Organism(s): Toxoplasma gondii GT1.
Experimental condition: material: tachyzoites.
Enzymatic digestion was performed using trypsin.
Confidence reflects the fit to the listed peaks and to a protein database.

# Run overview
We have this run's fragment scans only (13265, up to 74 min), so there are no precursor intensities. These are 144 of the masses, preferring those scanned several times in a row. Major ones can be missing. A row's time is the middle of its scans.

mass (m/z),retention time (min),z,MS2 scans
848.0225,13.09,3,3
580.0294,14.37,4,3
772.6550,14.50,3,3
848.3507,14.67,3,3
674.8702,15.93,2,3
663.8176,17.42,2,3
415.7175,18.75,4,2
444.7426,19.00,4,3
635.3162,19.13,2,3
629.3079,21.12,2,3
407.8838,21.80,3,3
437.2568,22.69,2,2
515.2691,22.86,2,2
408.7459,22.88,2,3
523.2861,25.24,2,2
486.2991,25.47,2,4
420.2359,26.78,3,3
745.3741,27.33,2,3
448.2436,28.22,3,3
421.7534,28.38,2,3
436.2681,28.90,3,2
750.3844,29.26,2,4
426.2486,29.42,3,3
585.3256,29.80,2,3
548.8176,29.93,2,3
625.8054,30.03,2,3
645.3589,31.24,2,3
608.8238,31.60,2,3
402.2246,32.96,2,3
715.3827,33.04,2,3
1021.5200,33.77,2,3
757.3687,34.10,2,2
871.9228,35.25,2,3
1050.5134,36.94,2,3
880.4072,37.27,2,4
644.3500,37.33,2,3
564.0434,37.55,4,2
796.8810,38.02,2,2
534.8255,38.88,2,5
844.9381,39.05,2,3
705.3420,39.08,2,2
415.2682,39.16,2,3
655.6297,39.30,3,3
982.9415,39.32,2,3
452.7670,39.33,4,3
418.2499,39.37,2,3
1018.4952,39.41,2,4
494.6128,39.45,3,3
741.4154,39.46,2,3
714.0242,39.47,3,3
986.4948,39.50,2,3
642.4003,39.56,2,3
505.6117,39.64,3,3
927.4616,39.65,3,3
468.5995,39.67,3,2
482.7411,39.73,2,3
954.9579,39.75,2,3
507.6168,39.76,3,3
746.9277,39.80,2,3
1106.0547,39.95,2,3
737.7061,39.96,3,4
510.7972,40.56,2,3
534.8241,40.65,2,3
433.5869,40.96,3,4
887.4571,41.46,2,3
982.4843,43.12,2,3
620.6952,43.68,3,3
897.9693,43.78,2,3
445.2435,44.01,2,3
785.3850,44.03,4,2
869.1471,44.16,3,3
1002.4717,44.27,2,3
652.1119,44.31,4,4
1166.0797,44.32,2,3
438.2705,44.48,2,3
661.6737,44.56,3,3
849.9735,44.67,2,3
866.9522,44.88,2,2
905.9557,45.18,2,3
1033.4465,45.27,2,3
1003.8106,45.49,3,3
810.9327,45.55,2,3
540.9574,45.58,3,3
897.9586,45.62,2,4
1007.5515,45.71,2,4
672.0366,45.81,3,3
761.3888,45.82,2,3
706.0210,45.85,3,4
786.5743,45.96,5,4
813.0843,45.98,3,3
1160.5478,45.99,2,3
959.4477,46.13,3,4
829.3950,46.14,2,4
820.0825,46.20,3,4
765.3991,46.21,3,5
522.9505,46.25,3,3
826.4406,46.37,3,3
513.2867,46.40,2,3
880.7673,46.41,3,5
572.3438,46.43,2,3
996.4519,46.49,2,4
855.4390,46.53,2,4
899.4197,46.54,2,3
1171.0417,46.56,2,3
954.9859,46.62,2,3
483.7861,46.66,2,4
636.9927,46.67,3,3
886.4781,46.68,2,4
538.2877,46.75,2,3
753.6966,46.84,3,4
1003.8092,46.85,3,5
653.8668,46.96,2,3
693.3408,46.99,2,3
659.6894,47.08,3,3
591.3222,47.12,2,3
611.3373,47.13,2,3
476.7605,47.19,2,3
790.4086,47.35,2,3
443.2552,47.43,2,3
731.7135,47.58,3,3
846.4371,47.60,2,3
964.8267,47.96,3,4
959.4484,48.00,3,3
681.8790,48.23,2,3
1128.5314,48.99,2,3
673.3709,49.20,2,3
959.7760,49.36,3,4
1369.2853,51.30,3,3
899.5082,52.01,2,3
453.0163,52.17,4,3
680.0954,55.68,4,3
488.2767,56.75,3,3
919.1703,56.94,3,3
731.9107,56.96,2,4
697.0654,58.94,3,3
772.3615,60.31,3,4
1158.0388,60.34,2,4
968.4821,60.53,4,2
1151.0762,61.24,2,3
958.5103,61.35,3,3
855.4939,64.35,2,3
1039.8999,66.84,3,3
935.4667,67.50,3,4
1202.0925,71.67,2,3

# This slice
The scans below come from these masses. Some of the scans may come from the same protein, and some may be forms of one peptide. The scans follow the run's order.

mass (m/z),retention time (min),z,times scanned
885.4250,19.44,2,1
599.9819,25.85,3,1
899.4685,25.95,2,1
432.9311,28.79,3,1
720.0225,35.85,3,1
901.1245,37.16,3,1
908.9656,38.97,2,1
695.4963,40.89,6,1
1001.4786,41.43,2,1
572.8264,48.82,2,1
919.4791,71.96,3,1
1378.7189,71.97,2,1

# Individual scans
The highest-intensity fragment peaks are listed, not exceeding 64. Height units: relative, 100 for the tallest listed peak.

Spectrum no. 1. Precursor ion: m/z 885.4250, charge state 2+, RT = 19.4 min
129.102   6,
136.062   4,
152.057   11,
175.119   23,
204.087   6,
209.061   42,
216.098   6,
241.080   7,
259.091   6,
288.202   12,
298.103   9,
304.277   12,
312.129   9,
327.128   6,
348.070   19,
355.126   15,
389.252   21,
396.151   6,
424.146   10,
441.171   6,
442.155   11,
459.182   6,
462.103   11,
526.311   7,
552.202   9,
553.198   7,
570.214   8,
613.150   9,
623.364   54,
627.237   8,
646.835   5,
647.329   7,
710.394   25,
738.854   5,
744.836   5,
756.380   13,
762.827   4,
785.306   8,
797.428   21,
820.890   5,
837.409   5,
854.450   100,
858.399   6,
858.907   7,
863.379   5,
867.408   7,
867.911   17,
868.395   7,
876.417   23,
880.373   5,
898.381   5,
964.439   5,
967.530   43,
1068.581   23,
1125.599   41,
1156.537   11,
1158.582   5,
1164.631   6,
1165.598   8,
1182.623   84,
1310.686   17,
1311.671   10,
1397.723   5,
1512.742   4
Annotated peaks: 175.119 = y1 | 288.202 = y2 | 389.252 = y3 | 526.311 = y4 | 623.364 = y5 | 710.394 = y6 | 797.428 = y7 | 854.450 = y8 | 967.530 = y9 | 1068.581 = y10 | 1125.599 = y11 | 1182.623 = y12 | 1310.686 = y13 | 1397.723 = y14 | 756.380 = y16 2+ | 820.890 = y17 2+ | 259.091 = b2 | 837.409 = y8-NH3 | 1165.598 = y12-NH3 | 646.835 = y13-H2O 2+ | 647.329 = y13-NH3 2+ | 241.080 = b2-H2O | 298.103 = b3-H2O | 355.126 = b4-H2O | 442.155 = b5-H2O | 570.214 = b6-H2O | 627.237 = b7-H2O | 785.306 = b9-H2O | 898.381 = b10-H2O | 876.417 = precursor-H2O 2+ | 216.098 = SQ internal
Suggested sequence: EEGGSQGGTLGSSPHTIR
Est. probability: 0.99
Competing matches: n/a
Source protein: DNA replication licensing factor MCM2 (TGGT1_214970, S7W5U3)

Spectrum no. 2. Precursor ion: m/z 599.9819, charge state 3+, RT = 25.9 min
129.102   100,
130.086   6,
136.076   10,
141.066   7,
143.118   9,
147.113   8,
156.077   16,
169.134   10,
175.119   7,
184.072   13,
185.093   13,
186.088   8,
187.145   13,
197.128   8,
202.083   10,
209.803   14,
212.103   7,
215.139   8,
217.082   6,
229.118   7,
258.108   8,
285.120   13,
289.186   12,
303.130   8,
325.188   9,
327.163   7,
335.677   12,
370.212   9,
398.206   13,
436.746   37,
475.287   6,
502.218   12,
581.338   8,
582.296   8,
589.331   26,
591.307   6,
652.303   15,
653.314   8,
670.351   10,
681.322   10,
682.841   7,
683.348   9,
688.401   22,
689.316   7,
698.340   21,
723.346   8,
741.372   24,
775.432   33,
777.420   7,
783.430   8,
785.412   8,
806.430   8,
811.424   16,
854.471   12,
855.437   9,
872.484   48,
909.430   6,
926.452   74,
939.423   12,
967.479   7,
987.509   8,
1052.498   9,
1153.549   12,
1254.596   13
Annotated peaks: 147.113 = y1 | 289.186 = y3 | 475.287 = y5 | 589.331 = y6 | 688.401 = y7 | 775.432 = y8 | 872.484 = y9 | 436.746 = y9 2+ | 987.509 = y10 | 186.088 = b2 | 502.218 = b4 | 698.340 = b6 | 811.424 = b7 | 926.452 = b8 | 129.102 = y1-H2O | 130.086 = y1-NH3 | 854.471 = y9-H2O | 855.437 = y16-NH3 2+ | 909.430 = b8-NH3 | 670.351 = a6 | 783.430 = a7 | 169.134 = PV-CO internal | 184.072 = NS-H2O internal | 185.093 = PS internal | 197.128 = PV internal | 202.083 = NS internal | 229.118 = LD internal | 398.206 = PSVN internal
Suggested sequence: ANC(cam)RPVLDPSVNSVAAK
Est. probability: 0.99
Competing matches: n/a
Source protein: DNA replication licensing factor MCM2 (TGGT1_214970, S7W5U3)

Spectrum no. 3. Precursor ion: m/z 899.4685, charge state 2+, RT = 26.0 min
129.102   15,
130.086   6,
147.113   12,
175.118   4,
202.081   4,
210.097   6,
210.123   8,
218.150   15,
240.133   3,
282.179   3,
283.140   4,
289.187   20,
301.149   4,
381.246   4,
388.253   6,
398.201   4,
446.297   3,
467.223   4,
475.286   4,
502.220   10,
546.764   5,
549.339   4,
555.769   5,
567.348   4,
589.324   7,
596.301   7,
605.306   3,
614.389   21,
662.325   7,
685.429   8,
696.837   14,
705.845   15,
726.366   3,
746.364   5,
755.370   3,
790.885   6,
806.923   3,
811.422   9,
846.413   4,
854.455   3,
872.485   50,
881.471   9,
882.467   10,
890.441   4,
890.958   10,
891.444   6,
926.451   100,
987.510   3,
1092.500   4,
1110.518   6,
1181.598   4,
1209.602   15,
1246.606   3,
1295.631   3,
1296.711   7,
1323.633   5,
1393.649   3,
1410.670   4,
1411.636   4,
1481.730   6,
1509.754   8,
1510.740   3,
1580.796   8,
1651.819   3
Same neutral mass as scan 2, in a different charge state and at about the same time. The peaks in common include that scan's b7, b8, y1, y3, y5, y6, y9 and y10.
Annotated peaks: 147.113 = y1 | 218.150 = y2 | 289.187 = y3 | 388.253 = y4 | 475.286 = y5 | 589.324 = y6 | 872.485 = y9 | 987.510 = y10 | 1296.711 = y13 | 806.923 = y15 2+ | 502.220 = b4 | 811.422 = b7 | 926.451 = b8 | 1110.518 = b10 | 555.769 = b10 2+ | 1209.602 = b11 | 605.306 = b11 2+ | 1323.633 = b12 | 662.325 = b12 2+ | 1410.670 = b13 | 705.845 = b13 2+ | 1509.754 = b14 | 755.370 = b14 2+ | 1580.796 = b15 | 790.885 = b15 2+ | 1651.819 = b16 | 129.102 = y1-H2O | 130.086 = y1-NH3 | 546.764 = b10-H2O 2+ | 596.301 = b11-H2O 2+ | 1393.649 = b13-NH3 | 696.837 = b13-H2O 2+ | 746.364 = b14-H2O 2+ | 890.958 = precursor-NH3 2+ | 202.081 = NS internal | 283.140 = SVN-H2O internal | 301.149 = SVN internal | 398.201 = PSVN internal
Suggested sequence: ANC(cam)RPVLDPSVNSVAAK
Est. probability: 0.99
Competing matches: n/a
Source protein: DNA replication licensing factor MCM2 (TGGT1_214970, S7W5U3)

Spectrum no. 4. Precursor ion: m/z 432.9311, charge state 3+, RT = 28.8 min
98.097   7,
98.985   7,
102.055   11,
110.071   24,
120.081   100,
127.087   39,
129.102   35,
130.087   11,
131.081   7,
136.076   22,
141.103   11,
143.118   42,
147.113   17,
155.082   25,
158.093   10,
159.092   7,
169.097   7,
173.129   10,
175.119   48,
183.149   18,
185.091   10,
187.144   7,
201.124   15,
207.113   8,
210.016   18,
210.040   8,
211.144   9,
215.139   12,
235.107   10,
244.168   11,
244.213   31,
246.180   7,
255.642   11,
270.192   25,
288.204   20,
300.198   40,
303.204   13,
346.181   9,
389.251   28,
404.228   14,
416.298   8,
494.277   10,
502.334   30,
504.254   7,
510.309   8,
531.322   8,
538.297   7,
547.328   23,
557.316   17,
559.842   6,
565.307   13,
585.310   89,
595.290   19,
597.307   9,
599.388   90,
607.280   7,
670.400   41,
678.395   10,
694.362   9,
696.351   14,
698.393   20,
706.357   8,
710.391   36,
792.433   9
Annotated peaks: 175.119 = y1 | 288.204 = y2 | 389.251 = y3 | 502.334 = y4 | 599.388 = y5 | 300.198 = y5 2+ | 585.310 = b7 | 698.393 = b8 | 158.093 = y1-NH3 | 270.192 = y2-H2O | 255.642 = b6-H2O 2+ | 557.316 = a7 | 670.400 = a8
Suggested sequence: RAAATGGLPLTLR
Est. probability: 0.99
Competing matches: n/a
Source protein: DNA replication licensing factor MCM2 (TGGT1_214970, S7W5U3)

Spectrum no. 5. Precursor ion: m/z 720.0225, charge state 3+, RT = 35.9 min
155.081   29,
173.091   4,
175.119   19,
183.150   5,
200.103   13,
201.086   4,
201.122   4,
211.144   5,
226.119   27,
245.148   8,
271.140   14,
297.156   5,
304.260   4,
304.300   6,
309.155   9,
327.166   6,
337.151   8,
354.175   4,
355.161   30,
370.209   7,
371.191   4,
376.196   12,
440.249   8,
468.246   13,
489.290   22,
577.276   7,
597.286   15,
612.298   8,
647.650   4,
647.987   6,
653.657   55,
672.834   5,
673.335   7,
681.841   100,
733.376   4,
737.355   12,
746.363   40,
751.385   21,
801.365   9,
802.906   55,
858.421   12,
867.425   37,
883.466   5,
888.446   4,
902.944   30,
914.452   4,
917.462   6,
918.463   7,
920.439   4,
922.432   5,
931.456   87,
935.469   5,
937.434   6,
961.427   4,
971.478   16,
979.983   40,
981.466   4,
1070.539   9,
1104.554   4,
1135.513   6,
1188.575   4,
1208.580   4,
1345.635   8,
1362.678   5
Annotated peaks: 175.119 = y1 | 489.290 = y4 | 245.148 = y4 2+ | 751.385 = y6 | 376.196 = y6 2+ | 1362.678 = y12 | 681.841 = y12 2+ | 746.363 = y13 2+ | 802.906 = y14 2+ | 867.425 = y15 2+ | 902.944 = y16 2+ | 931.456 = y17 2+ | 979.983 = y18 2+ | 653.657 = y18 3+ | 200.103 = b3 | 297.156 = b4 | 354.175 = b5 | 733.376 = y6-H2O | 1135.513 = y10-NH3 | 672.834 = y12-H2O 2+ | 673.335 = y12-NH3 2+ | 737.355 = y13-H2O 2+ | 858.421 = y15-H2O 2+ | 155.081 = PG internal | 173.091 = AE-CO internal | 183.150 = PL-CO internal | 201.086 = AE internal | 201.122 = LS internal | 211.144 = PL internal | 226.119 = GAP internal | 355.161 = PGAE internal | 371.191 = GAEL internal | 468.246 = PGAEL internal | 597.286 = PGAELE internal | 612.298 = PLSQAD internal
Suggested sequence: AGAPGAELEPLSQADFDSARR
Est. probability: 0.99
Competing matches: n/a
Source protein: DNA replication licensing factor MCM2 (TGGT1_214970, S7W5U3)

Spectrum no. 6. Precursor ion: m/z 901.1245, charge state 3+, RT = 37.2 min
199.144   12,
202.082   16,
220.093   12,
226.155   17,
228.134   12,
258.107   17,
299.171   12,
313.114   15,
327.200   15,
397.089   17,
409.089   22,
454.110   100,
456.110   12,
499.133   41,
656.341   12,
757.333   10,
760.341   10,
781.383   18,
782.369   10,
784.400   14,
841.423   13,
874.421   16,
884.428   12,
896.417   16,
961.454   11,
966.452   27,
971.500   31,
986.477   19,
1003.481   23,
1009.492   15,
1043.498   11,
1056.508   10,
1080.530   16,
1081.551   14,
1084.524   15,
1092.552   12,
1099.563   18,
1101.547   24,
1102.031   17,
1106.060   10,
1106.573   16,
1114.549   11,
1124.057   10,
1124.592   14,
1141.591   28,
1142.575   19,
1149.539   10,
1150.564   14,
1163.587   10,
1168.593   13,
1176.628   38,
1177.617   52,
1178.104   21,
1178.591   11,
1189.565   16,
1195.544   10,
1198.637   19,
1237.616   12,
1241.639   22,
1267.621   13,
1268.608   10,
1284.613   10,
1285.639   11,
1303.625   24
Annotated peaks: 220.093 = y3 | 760.341 = y9 | 1003.481 = y11 | 1189.565 = y12 | 1303.625 = y13 | 199.144 = b2 | 327.200 = b3 | 757.333 = b7 | 986.477 = b9 | 1099.563 = b10 | 1198.637 = b11 | 1285.639 = b12 | 971.500 = b17 2+ | 1106.060 = b20 2+ | 1141.591 = b21 2+ | 1241.639 = b23 2+ | 202.082 = y3-H2O | 1114.549 = y22-H2O 2+ | 1081.551 = b10-H2O | 841.423 = b15-NH3 2+ | 1168.593 = b22-NH3 2+ | 258.107 = AEG internal
Suggested sequence: VVQEGEDKTIVSLNWSRPTAAAEGSG
Est. probability: 0.99
Competing matches: n/a
Source protein: DNA replication licensing factor MCM2 (TGGT1_214970, S7W5U3)

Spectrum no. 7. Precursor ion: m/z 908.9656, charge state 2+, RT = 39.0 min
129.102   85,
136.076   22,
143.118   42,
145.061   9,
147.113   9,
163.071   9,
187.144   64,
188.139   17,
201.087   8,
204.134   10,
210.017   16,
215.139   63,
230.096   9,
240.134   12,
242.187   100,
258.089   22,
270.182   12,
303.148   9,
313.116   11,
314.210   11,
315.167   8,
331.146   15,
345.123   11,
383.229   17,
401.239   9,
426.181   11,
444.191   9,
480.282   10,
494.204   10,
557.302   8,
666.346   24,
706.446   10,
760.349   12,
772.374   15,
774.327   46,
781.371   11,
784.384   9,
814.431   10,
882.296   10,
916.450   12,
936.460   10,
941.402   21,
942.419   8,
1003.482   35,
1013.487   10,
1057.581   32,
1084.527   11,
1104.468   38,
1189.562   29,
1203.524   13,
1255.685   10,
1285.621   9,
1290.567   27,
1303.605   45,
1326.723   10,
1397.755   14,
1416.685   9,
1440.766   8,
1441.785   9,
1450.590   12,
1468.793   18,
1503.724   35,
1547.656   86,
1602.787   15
Against scan 6, this peptide measures about 884.44 Da lighter. The peaks in common include scan 6's y9, y11, y12 and y13. Moved by the same mass: that scan's b11 to 314.210 (b3 here).
Annotated peaks: 163.071 = y2 | 760.349 = y9 | 916.450 = y10 | 1003.482 = y11 | 1189.562 = y12 | 1303.605 = y13 | 1416.685 = y14 | 1503.724 = y15 | 1602.787 = y16 | 215.139 = b2 | 314.210 = b3 | 401.239 = b4 | 1057.581 = b9 | 1255.685 = b11 | 1326.723 = b12 | 1397.755 = b13 | 1468.793 = b14 | 145.061 = y2-H2O | 383.229 = b4-H2O | 187.144 = a2 | 315.167 = SLN internal
Suggested sequence: TIVSLNWSRPTAAAEGSG
Est. probability: 0.99
Competing matches: n/a
Source protein: DNA replication licensing factor MCM2 (TGGT1_214970, S7W5U3)

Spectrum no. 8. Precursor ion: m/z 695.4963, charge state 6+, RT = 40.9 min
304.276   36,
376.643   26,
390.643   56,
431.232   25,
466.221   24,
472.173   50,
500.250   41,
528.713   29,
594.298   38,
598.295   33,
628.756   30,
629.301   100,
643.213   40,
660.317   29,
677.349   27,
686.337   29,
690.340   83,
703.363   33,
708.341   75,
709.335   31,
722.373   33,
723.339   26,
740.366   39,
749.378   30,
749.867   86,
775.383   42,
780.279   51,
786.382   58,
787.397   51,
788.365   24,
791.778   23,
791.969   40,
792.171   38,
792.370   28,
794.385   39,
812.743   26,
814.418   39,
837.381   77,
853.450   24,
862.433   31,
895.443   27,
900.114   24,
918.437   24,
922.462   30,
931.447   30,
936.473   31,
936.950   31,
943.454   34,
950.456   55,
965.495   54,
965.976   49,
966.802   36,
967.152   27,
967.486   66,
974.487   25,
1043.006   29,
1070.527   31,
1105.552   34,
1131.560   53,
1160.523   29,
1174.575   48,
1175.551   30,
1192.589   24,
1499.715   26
Annotated peaks: 431.232 = y3 | 594.298 = y4 | 708.341 = y5 | 837.381 = y6 | 950.456 = y7 | 1174.575 = y9 | 749.867 = y12 2+ | 500.250 = y12 3+ | 974.487 = y16 2+ | 1043.006 = y17 2+ | 812.743 = y20 3+ | 900.114 = y22 3+ | 966.802 = y24 3+ | 965.495 = y16-H2O 2+ | 965.976 = y16-NH3 2+ | 643.213 = PDADED internal
Suggested sequence: DVPDADEDHYLAEYVLTHHQLAHPNISHLENYQQR
Est. probability: 0.90
Competing matches: n/a
Source protein: DNA replication licensing factor MCM2 (TGGT1_214970, S7W5U3)

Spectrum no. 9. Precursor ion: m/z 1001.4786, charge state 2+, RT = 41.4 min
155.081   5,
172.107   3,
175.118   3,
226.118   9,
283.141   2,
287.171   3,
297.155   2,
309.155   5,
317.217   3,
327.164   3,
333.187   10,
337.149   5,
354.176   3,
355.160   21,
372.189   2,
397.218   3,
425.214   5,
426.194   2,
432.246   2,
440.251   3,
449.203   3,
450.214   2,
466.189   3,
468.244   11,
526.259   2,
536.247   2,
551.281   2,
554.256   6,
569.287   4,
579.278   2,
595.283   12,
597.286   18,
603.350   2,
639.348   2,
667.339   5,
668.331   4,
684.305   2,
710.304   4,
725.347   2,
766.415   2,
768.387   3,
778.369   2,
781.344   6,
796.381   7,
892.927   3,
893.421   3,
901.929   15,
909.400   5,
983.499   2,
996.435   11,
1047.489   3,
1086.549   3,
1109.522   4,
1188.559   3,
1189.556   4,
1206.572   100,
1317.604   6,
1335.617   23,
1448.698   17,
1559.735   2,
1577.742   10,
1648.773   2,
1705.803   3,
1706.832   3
Against scan 5, this peptide measures about 156.10 Da lighter. The peaks in common include that scan's b4, b5 and y1. Shifted by that mass, divided by the ion's charge: that scan's y4 to 333.187 (y3 here), y6 to 595.283 (y5 here), y12 to 1206.572 (y11 here), y18 2+ to 901.929 (y17 2+ here).
Annotated peaks: 175.118 = y1 | 333.187 = y3 | 595.283 = y5 | 710.304 = y6 | 781.344 = y7 | 909.400 = y8 | 996.435 = y9 | 1109.522 = y10 | 1206.572 = y11 | 1335.617 = y12 | 1448.698 = y13 | 1577.742 = y14 | 1648.773 = y15 | 1705.803 = y16 | 901.929 = y17 2+ | 297.155 = b4 | 354.176 = b5 | 425.214 = b6 | 554.256 = b7 | 667.339 = b8 | 796.381 = b9 | 1188.559 = y11-H2O | 1317.604 = y12-H2O | 1559.735 = y14-H2O | 892.927 = y17-H2O 2+ | 536.247 = b7-H2O | 778.369 = b9-H2O | 172.107 = a3 | 397.218 = a6 | 526.259 = a7 | 639.348 = a8 | 768.387 = a9 | 155.081 = PG internal | 226.118 = GAP internal | 283.141 = GAPG internal | 355.160 = PGAE internal | 468.244 = PGAEL internal | 597.286 = PGAELE internal | 893.421 = y17-H2O 2+ isotope | 1189.556 = y11-H2O isotope
Suggested sequence: AGAPGAELEPLSQADFDSAR
Est. probability: 0.99
Competing matches: n/a
Source protein: DNA replication licensing factor MCM2 (TGGT1_214970, S7W5U3)

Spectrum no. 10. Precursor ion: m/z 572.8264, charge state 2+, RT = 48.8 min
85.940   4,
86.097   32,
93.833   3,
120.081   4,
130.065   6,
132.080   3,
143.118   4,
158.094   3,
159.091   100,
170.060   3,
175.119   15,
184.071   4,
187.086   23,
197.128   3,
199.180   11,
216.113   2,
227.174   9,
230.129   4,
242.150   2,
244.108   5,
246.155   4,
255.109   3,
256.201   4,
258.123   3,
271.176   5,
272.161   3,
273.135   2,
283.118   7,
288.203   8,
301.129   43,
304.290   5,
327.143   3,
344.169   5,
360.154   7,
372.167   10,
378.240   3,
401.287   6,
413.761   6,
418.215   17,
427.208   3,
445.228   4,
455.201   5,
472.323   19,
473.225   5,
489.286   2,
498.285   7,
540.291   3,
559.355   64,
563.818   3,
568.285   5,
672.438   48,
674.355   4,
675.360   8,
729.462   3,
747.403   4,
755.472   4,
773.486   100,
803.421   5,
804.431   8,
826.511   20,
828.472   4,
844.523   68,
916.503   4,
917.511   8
Annotated peaks: 175.119 = y1 | 288.203 = y2 | 401.287 = y3 | 472.323 = y4 | 559.355 = y5 | 672.438 = y6 | 773.486 = y7 | 844.523 = y8 | 301.129 = b3 | 372.167 = b4 | 158.094 = y1-NH3 | 271.176 = y2-NH3 | 755.472 = y7-H2O | 378.240 = y7-H2O 2+ | 826.511 = y8-H2O | 413.761 = y8-H2O 2+ | 283.118 = b3-H2O | 455.201 = b5-H2O | 568.285 = b6-H2O | 273.135 = a3 | 344.169 = a4 | 563.818 = precursor-H2O 2+ | 199.180 = LL-CO internal | 216.113 = GW-CO internal | 227.174 = LL internal | 230.129 = WA-CO internal | 244.108 = GW internal | 258.123 = WA internal | 272.161 = LSA internal | 86.097 = Imm-L/I | 159.091 = Imm-W
Suggested sequence: GGWATLSALLR
Est. probability: 0.99
Competing matches: n/a
Source protein: DNA replication licensing factor MCM2 (TGGT1_214970, S7W5U3)

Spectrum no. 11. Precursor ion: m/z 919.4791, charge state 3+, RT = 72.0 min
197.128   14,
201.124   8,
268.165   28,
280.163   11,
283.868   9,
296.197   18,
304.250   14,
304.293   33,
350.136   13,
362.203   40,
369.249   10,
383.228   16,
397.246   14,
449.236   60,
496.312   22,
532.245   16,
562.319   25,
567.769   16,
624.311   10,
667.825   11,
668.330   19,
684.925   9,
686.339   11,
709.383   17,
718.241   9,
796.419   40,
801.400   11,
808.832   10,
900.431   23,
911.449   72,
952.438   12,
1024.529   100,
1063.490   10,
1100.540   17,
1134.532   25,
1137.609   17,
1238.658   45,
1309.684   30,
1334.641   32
Annotated peaks: 362.203 = y3 | 449.236 = y4 | 562.319 = y5 | 709.383 = y6 | 796.419 = y7 | 911.449 = y8 | 1024.529 = y9 | 1137.609 = y10 | 1238.658 = y11 | 1309.684 = y12 | 201.124 = b2 | 397.246 = b4 | 496.312 = b5 | 1100.540 = b11 | 1334.641 = b13 | 280.163 = b3-H2O | 369.249 = a4 | 197.128 = PV internal | 296.197 = PVV internal | 350.136 = DYA internal | 383.228 = SPVV internal
Suggested sequence: LSPVVSSTDVDYAIATLLDSFISSQK
Est. probability: 0.99
Competing matches: n/a
Source protein: DNA replication licensing factor MCM2 (TGGT1_214970, S7W5U3)

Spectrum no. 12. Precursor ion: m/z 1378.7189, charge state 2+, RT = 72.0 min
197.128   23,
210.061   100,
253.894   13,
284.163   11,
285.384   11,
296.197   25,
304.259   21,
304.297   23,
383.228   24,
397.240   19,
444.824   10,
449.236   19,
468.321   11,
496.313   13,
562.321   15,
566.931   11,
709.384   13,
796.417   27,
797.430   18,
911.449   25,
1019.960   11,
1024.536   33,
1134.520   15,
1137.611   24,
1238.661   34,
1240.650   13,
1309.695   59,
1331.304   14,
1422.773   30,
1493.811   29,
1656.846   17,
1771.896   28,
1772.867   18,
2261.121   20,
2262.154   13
Same neutral mass as scan 11, in a different charge state and at about the same time. The peaks in common include that scan's y5, y6, y7, y8, y9, y10, y11 and y12.
Annotated peaks: 449.236 = y4 | 562.321 = y5 | 709.384 = y6 | 796.417 = y7 | 911.449 = y8 | 1024.536 = y9 | 1137.611 = y10 | 1238.661 = y11 | 1309.695 = y12 | 1422.773 = y13 | 1493.811 = y14 | 1771.896 = y16 | 2261.121 = y21 | 397.240 = b4 | 496.313 = b5 | 197.128 = PV internal | 296.197 = PVV internal | 383.228 = SPVV internal
Suggested sequence: LSPVVSSTDVDYAIATLLDSFISSQK
Est. probability: 0.99
Competing matches: n/a
Source protein: DNA replication licensing factor MCM2 (TGGT1_214970, S7W5U3)

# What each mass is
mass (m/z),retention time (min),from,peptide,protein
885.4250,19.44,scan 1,EEGGSQGGTLGSSPHTIR,DNA replication licensing factor MCM2 (S7W5U3)
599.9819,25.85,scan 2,ANC(cam)RPVLDPSVNSVAAK,DNA replication licensing factor MCM2 (S7W5U3)
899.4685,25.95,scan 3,ANC(cam)RPVLDPSVNSVAAK,DNA replication licensing factor MCM2 (S7W5U3)
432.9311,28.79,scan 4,RAAATGGLPLTLR,DNA replication licensing factor MCM2 (S7W5U3)
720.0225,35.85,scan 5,AGAPGAELEPLSQADFDSARR,DNA replication licensing factor MCM2 (S7W5U3)
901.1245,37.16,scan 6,VVQEGEDKTIVSLNWSRPTAAAEGSG,DNA replication licensing factor MCM2 (S7W5U3)
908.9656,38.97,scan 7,TIVSLNWSRPTAAAEGSG,DNA replication licensing factor MCM2 (S7W5U3)
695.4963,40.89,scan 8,DVPDADEDHYLAEYVLTHHQLAHPNISHLENYQQR,DNA replication licensing factor MCM2 (S7W5U3)
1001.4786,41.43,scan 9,AGAPGAELEPLSQADFDSAR,DNA replication licensing factor MCM2 (S7W5U3)
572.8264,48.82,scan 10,GGWATLSALLR,DNA replication licensing factor MCM2 (S7W5U3)
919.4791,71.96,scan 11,LSPVVSSTDVDYAIATLLDSFISSQK,DNA replication licensing factor MCM2 (S7W5U3)
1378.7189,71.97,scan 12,LSPVVSSTDVDYAIATLLDSFISSQK,DNA replication licensing factor MCM2 (S7W5U3)

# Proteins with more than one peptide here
- Scans 1, 2, 3, 4, 5, 6, 7, 8, 9, 10, 11 and 12: 10 peptides of DNA replication licensing factor MCM2 (TGGT1_214970, S7W5U3). These scans cover residues 610-627, 778-812, 843-859, 870-882, 899-924, 944-954, 969-989 and 1024-1049 of its 1049 residues.